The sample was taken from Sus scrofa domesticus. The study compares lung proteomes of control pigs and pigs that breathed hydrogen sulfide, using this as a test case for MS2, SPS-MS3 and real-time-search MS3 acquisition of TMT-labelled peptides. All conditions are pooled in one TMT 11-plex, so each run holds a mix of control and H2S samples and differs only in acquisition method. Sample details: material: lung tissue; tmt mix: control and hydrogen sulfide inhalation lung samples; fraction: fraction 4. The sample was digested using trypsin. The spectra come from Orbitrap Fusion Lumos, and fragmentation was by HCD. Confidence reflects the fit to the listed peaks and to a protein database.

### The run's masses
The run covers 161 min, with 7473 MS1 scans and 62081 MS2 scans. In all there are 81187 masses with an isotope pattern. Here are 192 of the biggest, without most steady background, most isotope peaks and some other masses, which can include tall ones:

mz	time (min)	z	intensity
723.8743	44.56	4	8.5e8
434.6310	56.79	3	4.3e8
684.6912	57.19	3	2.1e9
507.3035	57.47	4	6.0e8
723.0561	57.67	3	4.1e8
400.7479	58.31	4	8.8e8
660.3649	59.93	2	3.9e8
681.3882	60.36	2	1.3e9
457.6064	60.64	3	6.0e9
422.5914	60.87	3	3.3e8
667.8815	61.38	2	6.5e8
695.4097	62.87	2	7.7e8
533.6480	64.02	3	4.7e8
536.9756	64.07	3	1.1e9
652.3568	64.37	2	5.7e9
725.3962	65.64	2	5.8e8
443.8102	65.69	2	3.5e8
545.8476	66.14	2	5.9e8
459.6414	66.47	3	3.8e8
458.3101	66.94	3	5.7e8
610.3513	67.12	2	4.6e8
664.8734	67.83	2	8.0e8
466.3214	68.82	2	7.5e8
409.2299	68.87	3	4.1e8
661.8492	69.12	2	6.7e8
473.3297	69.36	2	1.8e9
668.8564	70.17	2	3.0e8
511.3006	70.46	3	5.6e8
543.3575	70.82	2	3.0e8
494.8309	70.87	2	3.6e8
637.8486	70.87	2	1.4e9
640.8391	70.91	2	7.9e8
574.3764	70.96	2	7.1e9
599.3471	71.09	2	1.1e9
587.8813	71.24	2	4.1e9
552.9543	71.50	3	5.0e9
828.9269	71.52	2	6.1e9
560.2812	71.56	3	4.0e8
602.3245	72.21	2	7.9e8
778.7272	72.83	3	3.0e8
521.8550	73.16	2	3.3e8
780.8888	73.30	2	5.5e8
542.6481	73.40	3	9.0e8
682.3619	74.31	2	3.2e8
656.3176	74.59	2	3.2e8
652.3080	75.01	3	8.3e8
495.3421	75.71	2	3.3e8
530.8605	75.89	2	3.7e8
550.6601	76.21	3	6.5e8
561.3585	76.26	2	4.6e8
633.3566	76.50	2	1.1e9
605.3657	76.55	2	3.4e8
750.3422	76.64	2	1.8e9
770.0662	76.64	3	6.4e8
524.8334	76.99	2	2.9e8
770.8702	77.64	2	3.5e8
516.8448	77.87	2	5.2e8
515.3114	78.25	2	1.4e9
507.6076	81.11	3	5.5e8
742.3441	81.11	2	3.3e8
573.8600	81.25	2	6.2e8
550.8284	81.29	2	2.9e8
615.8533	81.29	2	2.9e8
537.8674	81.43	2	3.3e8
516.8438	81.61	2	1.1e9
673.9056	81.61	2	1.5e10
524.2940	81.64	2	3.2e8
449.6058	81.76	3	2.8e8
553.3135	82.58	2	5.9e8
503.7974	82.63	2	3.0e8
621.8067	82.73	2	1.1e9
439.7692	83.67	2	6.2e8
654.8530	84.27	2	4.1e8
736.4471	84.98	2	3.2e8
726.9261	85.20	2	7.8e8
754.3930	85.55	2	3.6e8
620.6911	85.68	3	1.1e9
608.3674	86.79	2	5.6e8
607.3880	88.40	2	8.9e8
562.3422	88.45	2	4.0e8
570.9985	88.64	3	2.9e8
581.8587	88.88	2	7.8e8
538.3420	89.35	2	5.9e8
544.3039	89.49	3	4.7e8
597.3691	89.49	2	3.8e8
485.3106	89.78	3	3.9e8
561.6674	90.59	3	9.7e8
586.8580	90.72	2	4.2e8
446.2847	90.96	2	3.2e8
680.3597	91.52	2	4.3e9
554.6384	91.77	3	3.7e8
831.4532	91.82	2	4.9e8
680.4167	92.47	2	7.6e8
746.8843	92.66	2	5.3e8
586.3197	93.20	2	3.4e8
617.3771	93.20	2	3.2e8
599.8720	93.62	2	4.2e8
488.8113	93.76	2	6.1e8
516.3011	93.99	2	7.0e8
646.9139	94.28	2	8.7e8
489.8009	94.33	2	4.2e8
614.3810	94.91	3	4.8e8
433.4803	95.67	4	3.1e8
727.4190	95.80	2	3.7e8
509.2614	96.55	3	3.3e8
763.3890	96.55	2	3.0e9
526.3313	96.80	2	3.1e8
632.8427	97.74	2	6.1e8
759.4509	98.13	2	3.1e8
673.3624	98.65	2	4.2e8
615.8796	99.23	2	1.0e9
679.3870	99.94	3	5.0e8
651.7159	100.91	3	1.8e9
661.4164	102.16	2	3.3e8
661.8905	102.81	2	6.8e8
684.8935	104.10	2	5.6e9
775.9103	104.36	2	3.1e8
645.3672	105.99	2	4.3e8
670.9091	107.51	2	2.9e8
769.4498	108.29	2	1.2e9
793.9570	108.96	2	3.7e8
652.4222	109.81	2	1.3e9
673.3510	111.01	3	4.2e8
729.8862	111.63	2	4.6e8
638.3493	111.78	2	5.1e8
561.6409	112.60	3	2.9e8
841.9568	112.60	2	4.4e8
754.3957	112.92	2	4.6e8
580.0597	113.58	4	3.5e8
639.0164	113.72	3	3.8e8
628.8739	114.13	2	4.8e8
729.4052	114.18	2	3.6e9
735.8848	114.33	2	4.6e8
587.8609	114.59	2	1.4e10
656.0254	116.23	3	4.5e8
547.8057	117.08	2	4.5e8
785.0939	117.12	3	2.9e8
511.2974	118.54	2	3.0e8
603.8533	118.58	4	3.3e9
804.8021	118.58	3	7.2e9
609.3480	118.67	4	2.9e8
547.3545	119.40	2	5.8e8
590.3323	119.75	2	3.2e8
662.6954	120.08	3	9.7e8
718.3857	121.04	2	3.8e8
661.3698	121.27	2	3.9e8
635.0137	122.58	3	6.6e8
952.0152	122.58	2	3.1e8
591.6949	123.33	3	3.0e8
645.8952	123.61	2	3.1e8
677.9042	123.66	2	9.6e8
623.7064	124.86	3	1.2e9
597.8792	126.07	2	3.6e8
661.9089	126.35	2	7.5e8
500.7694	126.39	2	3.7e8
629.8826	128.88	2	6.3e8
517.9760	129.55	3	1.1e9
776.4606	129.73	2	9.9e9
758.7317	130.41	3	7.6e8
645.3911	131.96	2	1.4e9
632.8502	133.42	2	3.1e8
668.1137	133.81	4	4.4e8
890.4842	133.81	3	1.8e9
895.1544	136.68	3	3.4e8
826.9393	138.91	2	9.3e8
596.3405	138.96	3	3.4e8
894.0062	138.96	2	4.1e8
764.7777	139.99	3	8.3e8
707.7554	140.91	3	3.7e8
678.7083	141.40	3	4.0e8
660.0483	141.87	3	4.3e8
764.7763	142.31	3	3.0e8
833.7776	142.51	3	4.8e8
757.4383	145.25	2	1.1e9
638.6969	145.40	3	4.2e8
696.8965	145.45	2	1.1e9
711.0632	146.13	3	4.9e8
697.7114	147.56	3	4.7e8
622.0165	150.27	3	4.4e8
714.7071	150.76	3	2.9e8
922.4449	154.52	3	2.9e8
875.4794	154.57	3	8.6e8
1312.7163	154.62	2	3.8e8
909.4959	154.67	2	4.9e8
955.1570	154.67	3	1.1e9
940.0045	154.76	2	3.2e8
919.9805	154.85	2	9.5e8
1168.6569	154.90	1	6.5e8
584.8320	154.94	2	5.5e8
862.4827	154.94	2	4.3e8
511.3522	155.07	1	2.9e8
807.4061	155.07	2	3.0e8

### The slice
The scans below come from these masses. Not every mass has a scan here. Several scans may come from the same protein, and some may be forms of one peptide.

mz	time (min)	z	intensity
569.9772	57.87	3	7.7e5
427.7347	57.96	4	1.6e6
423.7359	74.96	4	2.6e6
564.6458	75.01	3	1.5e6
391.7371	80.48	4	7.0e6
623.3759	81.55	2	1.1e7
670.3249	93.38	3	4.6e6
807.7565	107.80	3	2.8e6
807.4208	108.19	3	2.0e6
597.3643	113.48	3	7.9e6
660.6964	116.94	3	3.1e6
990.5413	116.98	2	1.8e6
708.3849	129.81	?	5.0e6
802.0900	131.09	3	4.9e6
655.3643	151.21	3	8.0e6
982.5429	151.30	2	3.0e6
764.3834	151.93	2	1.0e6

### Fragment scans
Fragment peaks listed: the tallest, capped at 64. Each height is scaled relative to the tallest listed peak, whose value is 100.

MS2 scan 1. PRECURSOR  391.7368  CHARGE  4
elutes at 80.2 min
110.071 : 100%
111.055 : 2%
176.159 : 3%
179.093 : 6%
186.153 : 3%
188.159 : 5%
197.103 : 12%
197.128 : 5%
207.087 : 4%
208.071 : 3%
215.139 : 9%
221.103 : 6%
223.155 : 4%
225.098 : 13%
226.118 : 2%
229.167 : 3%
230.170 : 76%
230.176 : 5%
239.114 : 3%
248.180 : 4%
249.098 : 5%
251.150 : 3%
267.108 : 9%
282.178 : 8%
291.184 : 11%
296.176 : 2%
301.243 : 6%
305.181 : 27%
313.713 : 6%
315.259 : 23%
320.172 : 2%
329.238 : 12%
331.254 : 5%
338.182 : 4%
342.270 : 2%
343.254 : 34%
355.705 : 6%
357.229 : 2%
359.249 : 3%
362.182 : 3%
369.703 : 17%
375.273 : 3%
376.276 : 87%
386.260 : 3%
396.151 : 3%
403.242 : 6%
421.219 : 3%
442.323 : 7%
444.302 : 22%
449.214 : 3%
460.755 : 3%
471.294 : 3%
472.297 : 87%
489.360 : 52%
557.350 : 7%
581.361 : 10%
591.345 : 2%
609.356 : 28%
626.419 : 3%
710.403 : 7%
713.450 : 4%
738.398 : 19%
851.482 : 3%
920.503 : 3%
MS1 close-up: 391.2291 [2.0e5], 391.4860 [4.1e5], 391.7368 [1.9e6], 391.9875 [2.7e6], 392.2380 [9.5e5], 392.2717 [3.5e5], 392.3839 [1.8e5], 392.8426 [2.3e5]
Assigned peaks: 376.276 y1, 489.360 y2, 626.419 y3, 313.713 y3++, 713.450 y4, 357.229 y4++, 343.254 b1, 472.297 b2, 609.356 b3, 305.181 b3++, 738.398 b4, 369.703 b4++, 851.482 b5, 359.249 y1-NH3, 591.345 b3-H2O, 296.176 b3-H2O++, 920.503 b6-H2O, 460.755 b6-H2O++, 315.259 a1, 444.302 a2, 581.361 a3, 710.403 a4, 197.103 internal SH-CO, 207.087 internal SH-H2O, 223.155 internal HL-CO, 225.098 internal SH, 239.114 internal EH-CO, 249.098 internal EH-H2O, 251.150 internal HL, 267.108 internal EH, 320.172 internal ISH-H2O, 338.182 internal ISH, 396.151 internal EHE, 110.071 imm. H, 230.170 whole tag
First choice: [TMT6plex]-LEHEISHLK[TMT6plex] 99%
From: Nucleoprotein TPR (TPR, A0A4X1TT55)

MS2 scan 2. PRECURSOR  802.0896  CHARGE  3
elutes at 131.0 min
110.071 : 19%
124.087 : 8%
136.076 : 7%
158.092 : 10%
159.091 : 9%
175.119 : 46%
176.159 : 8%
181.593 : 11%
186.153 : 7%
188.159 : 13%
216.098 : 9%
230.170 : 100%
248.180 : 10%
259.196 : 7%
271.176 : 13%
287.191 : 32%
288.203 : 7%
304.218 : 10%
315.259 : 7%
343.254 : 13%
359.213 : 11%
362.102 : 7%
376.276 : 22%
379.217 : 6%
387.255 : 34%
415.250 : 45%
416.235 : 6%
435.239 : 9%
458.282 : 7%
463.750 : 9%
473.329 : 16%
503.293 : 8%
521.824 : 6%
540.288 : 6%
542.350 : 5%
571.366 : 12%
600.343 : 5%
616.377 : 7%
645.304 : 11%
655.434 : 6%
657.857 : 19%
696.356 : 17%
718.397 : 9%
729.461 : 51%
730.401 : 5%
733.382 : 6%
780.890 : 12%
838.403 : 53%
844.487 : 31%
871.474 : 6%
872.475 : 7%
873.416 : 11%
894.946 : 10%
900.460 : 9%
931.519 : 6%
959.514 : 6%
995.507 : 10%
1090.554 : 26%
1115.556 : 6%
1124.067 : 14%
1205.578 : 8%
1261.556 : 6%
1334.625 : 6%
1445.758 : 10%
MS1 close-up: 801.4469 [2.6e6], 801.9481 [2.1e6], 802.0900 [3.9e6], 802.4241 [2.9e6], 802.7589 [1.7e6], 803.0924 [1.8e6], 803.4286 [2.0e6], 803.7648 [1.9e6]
Assigned peaks: 175.119 y1, 288.203 y2, 503.293 y4, 616.377 y5, 729.461 y6, 844.487 y7, 959.514 y8, 1090.554 y9, 1205.578 y10, 1334.625 y11, 995.507 y15++, 287.191 b1, 415.250 b2, 600.343 b7++, 657.857 b8++, 780.890 b10++, 838.403 b11++, 894.946 b12++, 158.092 y1-NH3, 271.176 y2-NH3, 696.356 b5-NH3, 259.196 a1, 387.255 a2, 216.098 internal SQ, 362.102 internal DMD, 900.460 internal PSNK[TMT6plex]ED, 230.170 whole tag
First choice: [TMT6plex]-GQPSNK[TMT6plex]EDMDDLLSQLR 99%
From: Nucleoprotein TPR (TPR, A0A4X1TT55)

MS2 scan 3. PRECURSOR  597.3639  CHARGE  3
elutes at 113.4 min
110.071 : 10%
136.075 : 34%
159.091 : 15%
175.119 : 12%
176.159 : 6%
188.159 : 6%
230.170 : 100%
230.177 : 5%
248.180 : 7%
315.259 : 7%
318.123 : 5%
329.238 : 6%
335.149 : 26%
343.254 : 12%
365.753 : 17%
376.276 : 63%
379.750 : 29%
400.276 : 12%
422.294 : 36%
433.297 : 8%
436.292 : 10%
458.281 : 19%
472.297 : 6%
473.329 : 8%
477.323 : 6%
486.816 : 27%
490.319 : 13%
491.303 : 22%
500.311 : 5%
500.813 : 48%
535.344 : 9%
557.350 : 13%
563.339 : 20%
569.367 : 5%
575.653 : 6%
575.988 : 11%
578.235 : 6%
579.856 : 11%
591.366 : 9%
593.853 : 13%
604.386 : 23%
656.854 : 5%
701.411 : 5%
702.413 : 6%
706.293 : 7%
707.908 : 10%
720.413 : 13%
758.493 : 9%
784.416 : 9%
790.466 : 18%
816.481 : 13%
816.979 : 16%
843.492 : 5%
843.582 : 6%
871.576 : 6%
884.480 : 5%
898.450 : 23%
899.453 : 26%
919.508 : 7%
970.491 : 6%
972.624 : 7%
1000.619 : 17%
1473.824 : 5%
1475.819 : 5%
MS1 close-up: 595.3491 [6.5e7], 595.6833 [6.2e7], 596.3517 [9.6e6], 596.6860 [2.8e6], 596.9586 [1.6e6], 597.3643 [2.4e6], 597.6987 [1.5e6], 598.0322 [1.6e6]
Assigned peaks: 376.276 y1, 491.303 y2, 604.386 y3, 790.466 y4, 919.508 y5, 758.493 b3, 379.750 b3++, 871.576 b4, 436.292 b4++, 1000.619 b5, 500.813 b5++, 593.853 b6++, 707.908 b8++, 843.582 a4, 972.624 a5, 591.366 precursor-H2O+++, 159.091 imm. W, 230.170 whole tag
First choice: [TMT6plex]-K[TMT6plex]GNLEWLDK[TMT6plex] 99%
From: Vacuolar protein-sorting-associated protein 25 (VPS25, A0A8D0Y7F2)
Likely co-fragmented peptide: [TMT6plex]-LGYYGDALQQDC[Carbamidomethyl]R, 3+, precursor 596.63. Ions: 175.119 y1, 335.149 y2, 400.276 b2, 563.339 b3, 578.235 y4, 706.293 y5, 898.450 b6

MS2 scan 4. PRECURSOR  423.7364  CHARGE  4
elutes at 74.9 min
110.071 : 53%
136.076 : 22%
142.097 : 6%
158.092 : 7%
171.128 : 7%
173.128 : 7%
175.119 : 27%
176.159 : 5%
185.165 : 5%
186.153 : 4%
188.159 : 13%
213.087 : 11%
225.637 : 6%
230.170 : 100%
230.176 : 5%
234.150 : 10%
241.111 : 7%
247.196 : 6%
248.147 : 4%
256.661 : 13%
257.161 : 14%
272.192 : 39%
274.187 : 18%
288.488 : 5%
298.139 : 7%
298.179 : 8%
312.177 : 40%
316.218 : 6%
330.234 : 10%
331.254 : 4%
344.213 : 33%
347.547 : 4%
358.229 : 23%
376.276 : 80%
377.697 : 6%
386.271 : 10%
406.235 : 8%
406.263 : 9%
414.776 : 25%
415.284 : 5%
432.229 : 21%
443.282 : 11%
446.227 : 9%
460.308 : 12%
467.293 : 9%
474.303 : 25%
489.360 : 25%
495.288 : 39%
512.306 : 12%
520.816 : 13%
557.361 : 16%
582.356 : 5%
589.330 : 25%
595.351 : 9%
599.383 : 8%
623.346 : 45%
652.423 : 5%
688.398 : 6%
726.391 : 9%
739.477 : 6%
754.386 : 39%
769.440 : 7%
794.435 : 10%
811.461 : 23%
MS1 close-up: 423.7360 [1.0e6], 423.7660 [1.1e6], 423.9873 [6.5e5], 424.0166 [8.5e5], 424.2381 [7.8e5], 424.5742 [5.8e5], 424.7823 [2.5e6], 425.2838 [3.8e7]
Assigned peaks: 175.119 y1, 274.187 y2, 474.303 y4, 589.330 y5, 688.398 y6, 358.229 b1, 495.288 b2, 248.147 b2++, 623.346 b3, 312.177 b3++, 754.386 b4, 377.697 b4++, 446.227 b5++, 158.092 y1-NH3, 257.161 y2-NH3, 330.234 a1, 467.293 a2, 595.351 a3, 726.391 a4, 110.071 imm. H, 230.170 whole tag
First choice: [TMT6plex]-QHQMHLVDSIVR 99%
From: Nucleoprotein TPR (TPR, A0A4X1TT55)

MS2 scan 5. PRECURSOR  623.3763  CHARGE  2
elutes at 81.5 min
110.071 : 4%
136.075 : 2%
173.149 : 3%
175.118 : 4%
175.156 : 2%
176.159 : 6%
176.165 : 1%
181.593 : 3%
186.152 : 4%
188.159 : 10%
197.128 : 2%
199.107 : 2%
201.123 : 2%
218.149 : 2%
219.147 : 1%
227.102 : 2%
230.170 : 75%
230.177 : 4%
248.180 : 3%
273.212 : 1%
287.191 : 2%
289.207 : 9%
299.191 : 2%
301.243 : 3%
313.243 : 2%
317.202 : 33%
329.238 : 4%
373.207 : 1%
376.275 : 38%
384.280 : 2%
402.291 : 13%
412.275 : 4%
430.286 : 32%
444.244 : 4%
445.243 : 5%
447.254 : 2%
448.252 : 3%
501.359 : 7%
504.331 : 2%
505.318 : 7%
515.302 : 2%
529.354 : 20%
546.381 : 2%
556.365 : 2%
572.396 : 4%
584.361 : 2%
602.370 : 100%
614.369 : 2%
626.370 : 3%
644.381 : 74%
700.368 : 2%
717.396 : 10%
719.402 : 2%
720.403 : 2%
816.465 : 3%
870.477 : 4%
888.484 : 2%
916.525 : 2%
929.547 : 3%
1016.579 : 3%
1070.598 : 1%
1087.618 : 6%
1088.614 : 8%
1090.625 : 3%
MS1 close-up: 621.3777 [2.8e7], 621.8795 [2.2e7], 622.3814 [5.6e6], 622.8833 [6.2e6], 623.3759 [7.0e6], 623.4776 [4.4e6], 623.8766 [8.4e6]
Assigned peaks: 376.275 y1, 505.318 y2, 602.370 y3, 717.396 y4, 816.465 y5, 929.547 y6, 317.202 b1, 430.286 b2, 529.354 b3, 644.381 b4, 870.477 b6, 584.361 y3-H2O, 700.368 y4-NH3, 412.275 b2-H2O, 626.370 b4-H2O, 289.207 a1, 402.291 a2, 501.359 a3, 614.369 precursor-H2O++, 199.107 internal PE-CO, 227.102 internal PE, 230.170 whole tag
First choice: [TMT6plex]-SLVDPEK[TMT6plex] 70%

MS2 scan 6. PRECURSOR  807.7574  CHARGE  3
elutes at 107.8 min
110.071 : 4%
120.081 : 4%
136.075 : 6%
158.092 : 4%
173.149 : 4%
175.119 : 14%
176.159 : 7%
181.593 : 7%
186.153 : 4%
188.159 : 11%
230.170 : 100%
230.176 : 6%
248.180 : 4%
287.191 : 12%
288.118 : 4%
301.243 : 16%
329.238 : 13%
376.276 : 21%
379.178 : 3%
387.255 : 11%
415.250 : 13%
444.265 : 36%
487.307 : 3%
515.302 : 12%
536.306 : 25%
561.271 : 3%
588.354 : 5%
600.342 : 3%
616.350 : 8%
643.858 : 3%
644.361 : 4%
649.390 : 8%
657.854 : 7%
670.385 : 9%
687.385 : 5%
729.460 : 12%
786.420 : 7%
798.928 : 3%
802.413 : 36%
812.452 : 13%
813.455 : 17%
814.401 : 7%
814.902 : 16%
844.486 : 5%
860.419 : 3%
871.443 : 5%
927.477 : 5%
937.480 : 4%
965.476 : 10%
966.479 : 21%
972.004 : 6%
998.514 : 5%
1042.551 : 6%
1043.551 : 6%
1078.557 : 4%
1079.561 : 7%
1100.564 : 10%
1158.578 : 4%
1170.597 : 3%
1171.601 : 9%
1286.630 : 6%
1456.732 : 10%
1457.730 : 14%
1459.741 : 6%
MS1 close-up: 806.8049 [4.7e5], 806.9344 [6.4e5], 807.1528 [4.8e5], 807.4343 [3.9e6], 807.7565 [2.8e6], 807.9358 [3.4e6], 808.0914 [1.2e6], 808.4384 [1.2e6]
Assigned peaks: 175.119 y1, 729.460 y6, 844.486 y7, 287.191 b1, 415.250 b2, 600.342 b7++, 657.854 b8++, 158.092 y1-NH3, 1042.551 y9-CH4SO, 387.255 a2, 230.170 whole tag, 1043.551 y9-CH4SO isotope
First choice: [TMT6plex]-GQPSNK[TMT6plex]EDM[Oxidation]DDLLSQLR with an M+1 precursor 85%
From: Nucleoprotein TPR (TPR, A0A4X1TT55)

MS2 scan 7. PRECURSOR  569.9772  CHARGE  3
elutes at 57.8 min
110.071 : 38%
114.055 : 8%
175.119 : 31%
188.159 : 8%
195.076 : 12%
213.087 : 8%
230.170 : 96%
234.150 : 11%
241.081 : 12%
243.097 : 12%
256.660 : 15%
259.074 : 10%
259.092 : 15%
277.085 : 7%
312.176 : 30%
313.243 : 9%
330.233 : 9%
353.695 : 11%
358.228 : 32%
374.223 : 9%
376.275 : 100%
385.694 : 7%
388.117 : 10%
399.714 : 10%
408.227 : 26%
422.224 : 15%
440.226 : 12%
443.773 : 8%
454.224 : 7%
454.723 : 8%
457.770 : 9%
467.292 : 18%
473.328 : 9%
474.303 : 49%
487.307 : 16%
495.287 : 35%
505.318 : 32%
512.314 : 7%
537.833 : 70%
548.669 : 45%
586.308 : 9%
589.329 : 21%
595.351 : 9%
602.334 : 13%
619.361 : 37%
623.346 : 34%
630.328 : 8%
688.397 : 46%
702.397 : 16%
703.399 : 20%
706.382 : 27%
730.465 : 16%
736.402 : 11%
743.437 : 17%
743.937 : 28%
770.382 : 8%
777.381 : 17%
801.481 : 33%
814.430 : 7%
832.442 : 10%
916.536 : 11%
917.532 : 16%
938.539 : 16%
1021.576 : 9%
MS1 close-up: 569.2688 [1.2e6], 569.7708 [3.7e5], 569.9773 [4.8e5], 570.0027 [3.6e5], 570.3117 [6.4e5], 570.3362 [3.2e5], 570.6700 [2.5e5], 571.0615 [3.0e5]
Compared with scan 4, the neutral mass is about 15.99 Da heavier. The peaks in common include that scan's b1, b2, b3, b3++, y1, y4, y5 and y6. Moved by the same mass, divided by the ion's charge: scan 4's b4 to 770.382, b4++ to 385.694, b5++ to 454.224.
Assigned peaks: 175.119 y1, 474.303 y4, 589.329 y5, 688.397 y6, 801.481 y7, 938.539 y8, 358.228 b1, 495.287 b2, 623.346 b3, 312.176 b3++, 770.382 b4, 385.694 b4++, 454.224 b5++, 1021.576 y9-CH4SO, 706.382 b4-CH4SO, 330.233 a1, 467.292 a2, 595.351 a3, 110.071 imm. H, 230.170 whole tag, 454.723 b5++ isotope
First choice: [TMT6plex]-QHQM[Oxidation]HLVDSIVR 99%
From: Nucleoprotein TPR (TPR, A0A4X1TT55)

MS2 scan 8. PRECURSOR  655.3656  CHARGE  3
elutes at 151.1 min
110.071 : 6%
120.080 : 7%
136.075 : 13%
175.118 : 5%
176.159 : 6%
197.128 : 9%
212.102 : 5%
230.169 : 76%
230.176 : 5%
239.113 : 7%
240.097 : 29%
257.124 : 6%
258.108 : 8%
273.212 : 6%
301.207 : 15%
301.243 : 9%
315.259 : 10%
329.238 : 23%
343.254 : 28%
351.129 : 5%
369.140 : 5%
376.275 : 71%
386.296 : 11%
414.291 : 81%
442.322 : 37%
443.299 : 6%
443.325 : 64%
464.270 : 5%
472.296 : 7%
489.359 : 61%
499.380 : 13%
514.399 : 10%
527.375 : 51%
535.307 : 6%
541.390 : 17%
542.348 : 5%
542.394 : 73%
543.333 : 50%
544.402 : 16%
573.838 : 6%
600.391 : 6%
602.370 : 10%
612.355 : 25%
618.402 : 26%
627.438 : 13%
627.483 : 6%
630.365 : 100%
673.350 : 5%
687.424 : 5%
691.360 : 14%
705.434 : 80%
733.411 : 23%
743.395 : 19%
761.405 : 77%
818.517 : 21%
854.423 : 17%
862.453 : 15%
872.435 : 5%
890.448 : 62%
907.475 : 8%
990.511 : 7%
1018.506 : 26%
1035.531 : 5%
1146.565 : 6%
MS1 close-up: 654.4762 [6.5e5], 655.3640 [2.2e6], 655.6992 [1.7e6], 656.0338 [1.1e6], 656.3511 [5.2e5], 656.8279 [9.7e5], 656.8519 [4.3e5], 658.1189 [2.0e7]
Assigned peaks: 376.275 y1, 489.359 y2, 618.402 y3, 705.434 y4, 818.517 y5, 301.207 b1, 414.291 b2, 543.333 b3, 630.365 b4, 761.405 b5, 890.448 b6, 1018.506 b7, 1146.565 b8, 600.391 y3-H2O, 687.424 y4-H2O, 612.355 b4-H2O, 743.395 b5-H2O, 872.435 b6-H2O, 273.212 a1, 386.296 a2, 602.370 a4, 733.411 a5, 862.453 a6, 990.511 a7, 240.097 internal EQ-H2O, 257.124 internal QQ, 258.108 internal EQ, 230.169 whole tag
First choice: [TMT6plex]-AIESMEQQLSELK[TMT6plex] 99%
From: Nucleoprotein TPR (TPR, A0A4X1TT55)

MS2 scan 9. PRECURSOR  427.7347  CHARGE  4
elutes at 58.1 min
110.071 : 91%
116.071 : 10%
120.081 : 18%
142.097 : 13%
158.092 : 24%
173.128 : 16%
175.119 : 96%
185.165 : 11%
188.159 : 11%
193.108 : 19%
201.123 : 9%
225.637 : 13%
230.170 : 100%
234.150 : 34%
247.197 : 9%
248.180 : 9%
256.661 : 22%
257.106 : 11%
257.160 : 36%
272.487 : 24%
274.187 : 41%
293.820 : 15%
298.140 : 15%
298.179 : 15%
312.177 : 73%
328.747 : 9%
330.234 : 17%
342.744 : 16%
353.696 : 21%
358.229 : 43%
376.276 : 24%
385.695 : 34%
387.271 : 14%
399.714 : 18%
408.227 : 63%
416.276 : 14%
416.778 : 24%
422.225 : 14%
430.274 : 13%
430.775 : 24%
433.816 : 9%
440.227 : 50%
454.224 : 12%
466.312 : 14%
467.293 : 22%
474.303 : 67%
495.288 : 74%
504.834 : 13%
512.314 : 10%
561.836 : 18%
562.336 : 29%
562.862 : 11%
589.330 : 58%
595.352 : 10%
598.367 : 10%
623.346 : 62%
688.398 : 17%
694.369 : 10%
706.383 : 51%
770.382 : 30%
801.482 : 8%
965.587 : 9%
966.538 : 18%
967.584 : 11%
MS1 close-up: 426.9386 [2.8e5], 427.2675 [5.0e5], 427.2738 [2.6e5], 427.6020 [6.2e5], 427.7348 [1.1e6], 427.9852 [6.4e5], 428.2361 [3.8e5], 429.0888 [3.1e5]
The same neutral mass as scan 7, in a different charge state and at about the same time. Recurring here: scan 7's b4, b4++, b5++, y1, y4, y5, y6 and y7.
Assigned peaks: 175.119 y1, 274.187 y2, 387.271 y3, 474.303 y4, 589.330 y5, 688.398 y6, 801.482 y7, 358.229 b1, 495.288 b2, 623.346 b3, 312.177 b3++, 770.382 b4, 385.695 b4++, 454.224 b5++, 158.092 y1-NH3, 257.160 y2-NH3, 706.383 b4-CH4SO, 330.234 a1, 467.293 a2, 595.352 a3, 173.128 internal SI-CO, 201.123 internal SI, 110.071 imm. H, 230.170 whole tag
First choice: [TMT6plex]-QHQM[Oxidation]HLVDSIVR 99%
From: Nucleoprotein TPR (TPR, A0A4X1TT55)

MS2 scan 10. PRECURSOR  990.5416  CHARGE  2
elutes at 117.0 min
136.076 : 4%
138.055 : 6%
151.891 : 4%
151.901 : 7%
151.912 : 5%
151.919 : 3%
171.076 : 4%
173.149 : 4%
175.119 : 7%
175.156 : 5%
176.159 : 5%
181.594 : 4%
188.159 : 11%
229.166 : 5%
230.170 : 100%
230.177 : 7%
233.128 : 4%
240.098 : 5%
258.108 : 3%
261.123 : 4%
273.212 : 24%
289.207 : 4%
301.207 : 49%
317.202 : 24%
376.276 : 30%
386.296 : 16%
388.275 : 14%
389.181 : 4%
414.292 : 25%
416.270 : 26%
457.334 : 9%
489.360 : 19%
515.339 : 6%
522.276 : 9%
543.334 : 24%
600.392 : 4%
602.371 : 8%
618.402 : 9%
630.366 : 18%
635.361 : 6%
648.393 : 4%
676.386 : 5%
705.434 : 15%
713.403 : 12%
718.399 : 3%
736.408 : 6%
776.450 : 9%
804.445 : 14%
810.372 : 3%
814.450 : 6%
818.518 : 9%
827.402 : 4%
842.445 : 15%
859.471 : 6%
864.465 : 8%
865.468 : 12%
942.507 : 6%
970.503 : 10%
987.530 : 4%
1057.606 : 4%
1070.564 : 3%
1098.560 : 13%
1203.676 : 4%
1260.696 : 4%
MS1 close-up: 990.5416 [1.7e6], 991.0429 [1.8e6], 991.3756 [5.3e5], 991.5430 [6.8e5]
Compared with scan 8, this peptide measures about 15.99 Da heavier. The peaks in common include scan 8's b2, b3, b4, y1, y2, y3, y4 and y5.
Assigned peaks: 376.276 y1, 489.360 y2, 618.402 y3, 705.434 y4, 818.518 y5, 1203.676 y8, 301.207 b1, 414.292 b2, 543.334 b3, 630.366 b4, 600.392 y3-H2O, 1057.606 y7-NH3, 713.403 b5-CH4SO, 842.445 b6-CH4SO, 970.503 b7-CH4SO, 1098.560 b8-CH4SO, 273.212 a1, 386.296 a2, 515.339 a3, 602.371 a4, 230.170 whole tag
First choice: [TMT6plex]-AIESM[Oxidation]EQQLSELK[TMT6plex] 99%
From: Nucleoprotein TPR (TPR, A0A4X1TT55)

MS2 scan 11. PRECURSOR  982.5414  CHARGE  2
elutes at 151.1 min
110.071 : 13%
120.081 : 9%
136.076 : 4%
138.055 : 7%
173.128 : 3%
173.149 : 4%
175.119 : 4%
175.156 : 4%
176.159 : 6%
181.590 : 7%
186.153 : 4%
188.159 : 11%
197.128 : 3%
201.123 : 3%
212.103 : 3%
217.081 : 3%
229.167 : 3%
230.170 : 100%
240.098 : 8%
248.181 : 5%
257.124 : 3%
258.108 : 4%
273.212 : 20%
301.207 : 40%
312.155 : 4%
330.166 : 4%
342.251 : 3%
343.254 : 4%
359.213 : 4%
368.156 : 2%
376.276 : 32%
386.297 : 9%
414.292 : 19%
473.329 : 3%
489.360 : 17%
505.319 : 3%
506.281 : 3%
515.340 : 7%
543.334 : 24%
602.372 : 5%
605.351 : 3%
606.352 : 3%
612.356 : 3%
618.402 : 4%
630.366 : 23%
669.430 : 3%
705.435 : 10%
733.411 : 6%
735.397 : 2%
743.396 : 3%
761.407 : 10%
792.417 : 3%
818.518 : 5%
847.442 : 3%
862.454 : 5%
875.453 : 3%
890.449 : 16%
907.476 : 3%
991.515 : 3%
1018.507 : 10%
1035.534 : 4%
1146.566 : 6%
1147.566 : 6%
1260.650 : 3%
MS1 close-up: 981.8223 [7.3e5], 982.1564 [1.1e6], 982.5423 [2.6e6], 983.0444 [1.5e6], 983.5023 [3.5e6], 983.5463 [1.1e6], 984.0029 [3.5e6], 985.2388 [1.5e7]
Same neutral mass as scan 8, at another charge and at about the same time. Recurring here: scan 8's b6, b7, b8, y1, y2, y3, y4 and y5.
Assigned peaks: 376.276 y1, 489.360 y2, 618.402 y3, 705.435 y4, 818.518 y5, 301.207 b1, 414.292 b2, 543.334 b3, 630.366 b4, 761.407 b5, 890.449 b6, 1018.507 b7, 1146.566 b8, 612.356 b4-H2O, 743.396 b5-H2O, 273.212 a1, 386.297 a2, 515.340 a3, 602.372 a4, 733.411 a5, 862.454 a6, 173.128 internal LS-CO, 201.123 internal LS, 217.081 internal ES, 240.098 internal EQ-H2O, 257.124 internal QQ, 258.108 internal EQ, 312.155 internal IES-H2O, 330.166 internal IES, 230.170 whole tag, 1147.566 b8 isotope
First choice: [TMT6plex]-AIESMEQQLSELK[TMT6plex] 99%
From: Nucleoprotein TPR (TPR, A0A4X1TT55)

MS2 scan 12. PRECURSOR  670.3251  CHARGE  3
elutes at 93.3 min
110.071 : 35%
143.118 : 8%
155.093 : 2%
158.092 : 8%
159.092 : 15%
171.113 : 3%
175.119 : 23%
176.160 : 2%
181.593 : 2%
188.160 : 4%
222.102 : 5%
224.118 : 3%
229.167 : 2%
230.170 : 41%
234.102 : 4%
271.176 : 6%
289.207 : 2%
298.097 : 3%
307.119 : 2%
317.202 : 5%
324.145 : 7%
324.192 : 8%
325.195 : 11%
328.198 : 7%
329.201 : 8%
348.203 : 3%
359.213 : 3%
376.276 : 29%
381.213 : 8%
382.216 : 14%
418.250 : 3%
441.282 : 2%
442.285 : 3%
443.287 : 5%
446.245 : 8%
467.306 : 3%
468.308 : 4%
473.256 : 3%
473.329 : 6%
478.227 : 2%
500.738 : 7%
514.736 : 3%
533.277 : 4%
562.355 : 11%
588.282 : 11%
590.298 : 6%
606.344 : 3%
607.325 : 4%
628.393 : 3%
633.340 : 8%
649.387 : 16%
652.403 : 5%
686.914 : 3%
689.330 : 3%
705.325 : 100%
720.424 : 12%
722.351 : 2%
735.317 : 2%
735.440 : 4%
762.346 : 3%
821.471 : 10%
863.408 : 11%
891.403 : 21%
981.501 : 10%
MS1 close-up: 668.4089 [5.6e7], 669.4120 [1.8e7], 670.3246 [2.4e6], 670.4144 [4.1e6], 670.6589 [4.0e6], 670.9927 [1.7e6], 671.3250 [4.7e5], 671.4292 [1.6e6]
Assigned peaks: 376.276 y1, 562.355 y2, 649.387 y3, 325.195 y3++, 720.424 y4, 821.471 y5, 981.501 y6, 317.202 b1, 446.245 b2, 533.277 b3, 590.298 b4, 705.325 b5, 891.403 b6, 514.736 b7++, 289.207 a1, 418.250 a2, 863.408 a6, 298.097 internal HC[Carbamidomethyl], 324.145 internal WH, 110.071 imm. H, 159.092 imm. W, 230.170 whole tag
First choice: [TMT6plex]-SESGDWHC[Carbamidomethyl]TASWK[TMT6plex] 99%
From: Nucleoporin SEH1 (CEP192, A0A8D1Q399)

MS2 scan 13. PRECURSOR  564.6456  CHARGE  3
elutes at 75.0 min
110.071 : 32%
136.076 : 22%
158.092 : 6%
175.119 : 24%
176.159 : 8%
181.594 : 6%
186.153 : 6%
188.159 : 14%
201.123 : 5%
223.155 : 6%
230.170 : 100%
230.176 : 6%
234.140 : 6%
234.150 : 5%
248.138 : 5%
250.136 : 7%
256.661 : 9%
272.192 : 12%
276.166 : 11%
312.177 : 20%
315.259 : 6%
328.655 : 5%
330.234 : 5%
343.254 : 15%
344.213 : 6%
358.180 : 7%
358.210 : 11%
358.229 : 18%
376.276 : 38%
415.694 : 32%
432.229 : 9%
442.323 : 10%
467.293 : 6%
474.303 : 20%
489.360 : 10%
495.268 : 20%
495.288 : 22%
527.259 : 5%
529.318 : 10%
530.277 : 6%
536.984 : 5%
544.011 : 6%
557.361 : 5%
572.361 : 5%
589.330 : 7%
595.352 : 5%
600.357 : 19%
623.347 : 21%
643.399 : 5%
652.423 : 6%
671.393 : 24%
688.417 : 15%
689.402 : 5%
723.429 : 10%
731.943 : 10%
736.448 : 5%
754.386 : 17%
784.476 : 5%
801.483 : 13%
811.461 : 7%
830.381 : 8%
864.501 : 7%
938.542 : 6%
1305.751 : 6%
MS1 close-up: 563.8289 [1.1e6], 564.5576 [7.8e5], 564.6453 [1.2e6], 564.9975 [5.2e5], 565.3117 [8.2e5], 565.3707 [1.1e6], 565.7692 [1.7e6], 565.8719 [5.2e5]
Same neutral mass as scan 4, at another charge and at about the same time. Shared peaks include scan 4's b1, b2, b3, b3++, b4, y1, y4 and y5.
Assigned peaks: 175.119 y1, 474.303 y4, 589.330 y5, 801.483 y7, 938.542 y8, 358.229 b1, 495.288 b2, 623.347 b3, 312.177 b3++, 754.386 b4, 158.092 y1-NH3, 330.234 a1, 467.293 a2, 595.352 a3, 110.071 imm. H, 230.170 whole tag
First choice: [TMT6plex]-QHQMHLVDSIVR 99%
From: Nucleoprotein TPR (TPR, A0A4X1TT55)

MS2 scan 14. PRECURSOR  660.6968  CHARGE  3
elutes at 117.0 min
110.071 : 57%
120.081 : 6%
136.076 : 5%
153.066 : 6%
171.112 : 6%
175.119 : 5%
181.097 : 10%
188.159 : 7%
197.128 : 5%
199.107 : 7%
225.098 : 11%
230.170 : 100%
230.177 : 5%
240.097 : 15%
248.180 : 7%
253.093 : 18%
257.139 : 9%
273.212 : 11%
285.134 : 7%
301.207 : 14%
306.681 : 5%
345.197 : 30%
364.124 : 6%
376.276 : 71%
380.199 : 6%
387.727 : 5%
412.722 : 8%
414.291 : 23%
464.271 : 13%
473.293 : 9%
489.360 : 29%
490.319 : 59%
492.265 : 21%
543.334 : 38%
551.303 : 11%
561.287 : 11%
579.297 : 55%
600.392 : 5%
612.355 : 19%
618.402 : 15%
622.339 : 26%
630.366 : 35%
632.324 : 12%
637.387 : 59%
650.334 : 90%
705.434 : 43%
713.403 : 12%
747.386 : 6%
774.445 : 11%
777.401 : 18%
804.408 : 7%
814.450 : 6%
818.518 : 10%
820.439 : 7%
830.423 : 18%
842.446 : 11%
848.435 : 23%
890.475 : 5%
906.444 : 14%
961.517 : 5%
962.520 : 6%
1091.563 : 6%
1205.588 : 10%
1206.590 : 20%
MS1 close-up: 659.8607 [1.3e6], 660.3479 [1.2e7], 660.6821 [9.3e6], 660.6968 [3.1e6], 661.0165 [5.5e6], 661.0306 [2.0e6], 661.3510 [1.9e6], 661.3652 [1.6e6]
Same neutral mass as scan 10, in a different charge state and at about the same time. Shared peaks include scan 10's b2, b3, b4, y1, y2, y3, y4 and y5.
Assigned peaks: 376.276 y1, 489.360 y2, 618.402 y3, 705.434 y4, 818.518 y5, 301.207 b1, 414.291 b2, 543.334 b3, 630.366 b4, 777.401 b5, 906.444 b6, 600.392 y3-H2O, 612.355 b4-H2O, 713.403 b5-CH4SO, 842.446 b6-CH4SO, 273.212 a1, 230.170 whole tag
First choice: [TMT6plex]-AIESM[Oxidation]EQQLSELK[TMT6plex] 99%
From: Nucleoprotein TPR (TPR, A0A4X1TT55)
Likely co-fragmented peptide: [TMT6plex]-DFSAPTLEDHFNK[TMT6plex], 3+, precursor 660.35. Ions: 490.319 y2, 492.265 b2, 579.297 b3, 637.387 y3, 650.334 b4, 747.386 b5, 774.445 y4, 848.435 b6, 961.517 b7, 1205.588 b9

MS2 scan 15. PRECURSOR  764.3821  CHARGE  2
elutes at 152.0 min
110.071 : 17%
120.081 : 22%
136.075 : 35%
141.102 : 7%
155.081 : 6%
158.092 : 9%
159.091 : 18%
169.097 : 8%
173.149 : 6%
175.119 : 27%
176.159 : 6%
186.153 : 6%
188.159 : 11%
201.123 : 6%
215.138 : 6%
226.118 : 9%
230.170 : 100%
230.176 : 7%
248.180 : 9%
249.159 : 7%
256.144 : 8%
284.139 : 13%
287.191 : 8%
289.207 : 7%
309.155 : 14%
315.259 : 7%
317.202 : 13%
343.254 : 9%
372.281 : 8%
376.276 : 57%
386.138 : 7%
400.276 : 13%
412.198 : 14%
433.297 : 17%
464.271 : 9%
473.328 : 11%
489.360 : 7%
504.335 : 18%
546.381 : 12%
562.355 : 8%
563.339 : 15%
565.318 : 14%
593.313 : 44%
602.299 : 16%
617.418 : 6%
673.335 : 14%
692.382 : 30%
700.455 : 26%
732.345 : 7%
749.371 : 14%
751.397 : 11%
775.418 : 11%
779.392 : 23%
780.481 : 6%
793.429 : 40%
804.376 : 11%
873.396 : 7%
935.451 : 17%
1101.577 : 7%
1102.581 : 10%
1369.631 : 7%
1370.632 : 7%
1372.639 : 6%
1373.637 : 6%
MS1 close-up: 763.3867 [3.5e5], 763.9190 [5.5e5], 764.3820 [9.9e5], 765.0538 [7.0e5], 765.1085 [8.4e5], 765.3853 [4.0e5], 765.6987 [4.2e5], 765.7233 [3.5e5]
Assigned peaks: 175.119 y1, 749.371 y5, 935.451 y6, 317.202 b1, 464.271 b2, 593.313 b3, 779.392 b4, 158.092 y1-NH3, 732.345 y5-NH3, 289.207 a1, 565.318 a3, 751.397 a4, 412.198 internal PWQ, 120.081 imm. F, 136.075 imm. Y, 159.091 imm. W, 230.170 whole tag
First choice: [TMT6plex]-SFEWPWQYR 99%
From: Vacuolar protein-sorting-associated protein 25 (VPS25, A0A8D0Y7F2)

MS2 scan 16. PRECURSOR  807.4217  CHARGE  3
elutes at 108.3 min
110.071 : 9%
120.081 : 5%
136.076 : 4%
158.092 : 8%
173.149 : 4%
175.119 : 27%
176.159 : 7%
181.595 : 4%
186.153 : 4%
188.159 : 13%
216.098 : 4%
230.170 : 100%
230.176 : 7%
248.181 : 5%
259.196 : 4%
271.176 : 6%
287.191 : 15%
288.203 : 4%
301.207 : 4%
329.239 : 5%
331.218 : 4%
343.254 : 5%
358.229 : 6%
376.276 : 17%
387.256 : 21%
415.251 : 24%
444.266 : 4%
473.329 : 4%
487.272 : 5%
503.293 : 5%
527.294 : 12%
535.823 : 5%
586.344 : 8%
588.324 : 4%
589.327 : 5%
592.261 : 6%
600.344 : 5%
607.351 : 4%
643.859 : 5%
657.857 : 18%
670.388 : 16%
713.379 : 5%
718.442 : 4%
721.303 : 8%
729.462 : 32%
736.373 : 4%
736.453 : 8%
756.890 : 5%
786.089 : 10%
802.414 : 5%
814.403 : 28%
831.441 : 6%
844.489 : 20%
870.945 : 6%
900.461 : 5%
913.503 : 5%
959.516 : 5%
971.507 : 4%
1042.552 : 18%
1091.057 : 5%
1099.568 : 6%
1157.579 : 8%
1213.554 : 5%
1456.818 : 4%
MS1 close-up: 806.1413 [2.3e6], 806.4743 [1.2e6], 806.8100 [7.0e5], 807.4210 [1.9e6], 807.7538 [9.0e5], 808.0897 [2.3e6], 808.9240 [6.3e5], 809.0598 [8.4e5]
Against scan 2, the neutral mass is about 16.00 Da heavier. Recurring here: that scan's b7++, b8++, y1, y2, y4, y6, y7 and y8.
Assigned peaks: 175.119 y1, 288.203 y2, 503.293 y4, 729.462 y6, 844.489 y7, 959.516 y8, 287.191 b1, 415.251 b2, 713.379 b5, 535.823 b6++, 600.344 b7++, 657.857 b8++, 158.092 y1-NH3, 271.176 y2-NH3, 1042.552 y9-CH4SO, 1157.579 y10-CH4SO, 259.196 a1, 387.256 a2, 786.089 precursor-CH4SO+++, 900.461 internal PSNK[TMT6plex]ED, 230.170 whole tag
First choice: [TMT6plex]-GQPSNK[TMT6plex]EDM[Oxidation]DDLLSQLR 99%
From: Nucleoprotein TPR (TPR, A0A4X1TT55)

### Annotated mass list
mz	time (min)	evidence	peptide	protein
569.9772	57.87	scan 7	[TMT6plex]-QHQM[Oxidation]HLVDSIVR	TPR
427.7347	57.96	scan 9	[TMT6plex]-QHQM[Oxidation]HLVDSIVR	TPR
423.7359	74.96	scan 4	[TMT6plex]-QHQMHLVDSIVR	TPR
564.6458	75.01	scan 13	[TMT6plex]-QHQMHLVDSIVR	TPR
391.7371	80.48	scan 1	[TMT6plex]-LEHEISHLK[TMT6plex]	TPR
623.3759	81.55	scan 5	[TMT6plex]-SLVDPEK[TMT6plex] (uncertain)	-
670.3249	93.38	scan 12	[TMT6plex]-SESGDWHC[Carbamidomethyl]TASWK[TMT6plex]	CEP192
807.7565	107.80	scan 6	[TMT6plex]-GQPSNK[TMT6plex]EDM[Oxidation]DDLLSQLR with an M+1 precursor	TPR
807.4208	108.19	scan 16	[TMT6plex]-GQPSNK[TMT6plex]EDM[Oxidation]DDLLSQLR	TPR
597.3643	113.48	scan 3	[TMT6plex]-K[TMT6plex]GNLEWLDK[TMT6plex]	VPS25
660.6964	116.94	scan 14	[TMT6plex]-AIESM[Oxidation]EQQLSELK[TMT6plex]	TPR
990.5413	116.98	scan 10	[TMT6plex]-AIESM[Oxidation]EQQLSELK[TMT6plex]	TPR
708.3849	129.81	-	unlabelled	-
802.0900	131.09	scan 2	[TMT6plex]-GQPSNK[TMT6plex]EDMDDLLSQLR	TPR
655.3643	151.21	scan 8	[TMT6plex]-AIESMEQQLSELK[TMT6plex]	TPR
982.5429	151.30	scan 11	[TMT6plex]-AIESMEQQLSELK[TMT6plex]	TPR
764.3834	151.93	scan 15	[TMT6plex]-SFEWPWQYR	VPS25

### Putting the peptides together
- Scans 1, 2, 4, 6, 7, 8, 9, 10, 11, 13, 14 and 16: 4 peptides of Nucleoprotein TPR (TPR, A0A4X1TT55). These scans cover residues 753-764, 999-1007, 1081-1097 and 1180-1192 of its 2518 residues.
- Scans 3 and 15: 2 peptides of Vacuolar protein-sorting-associated protein 25 (VPS25, A0A8D0Y7F2). These scans cover residues 30-38 and 110-118 of its 202 residues.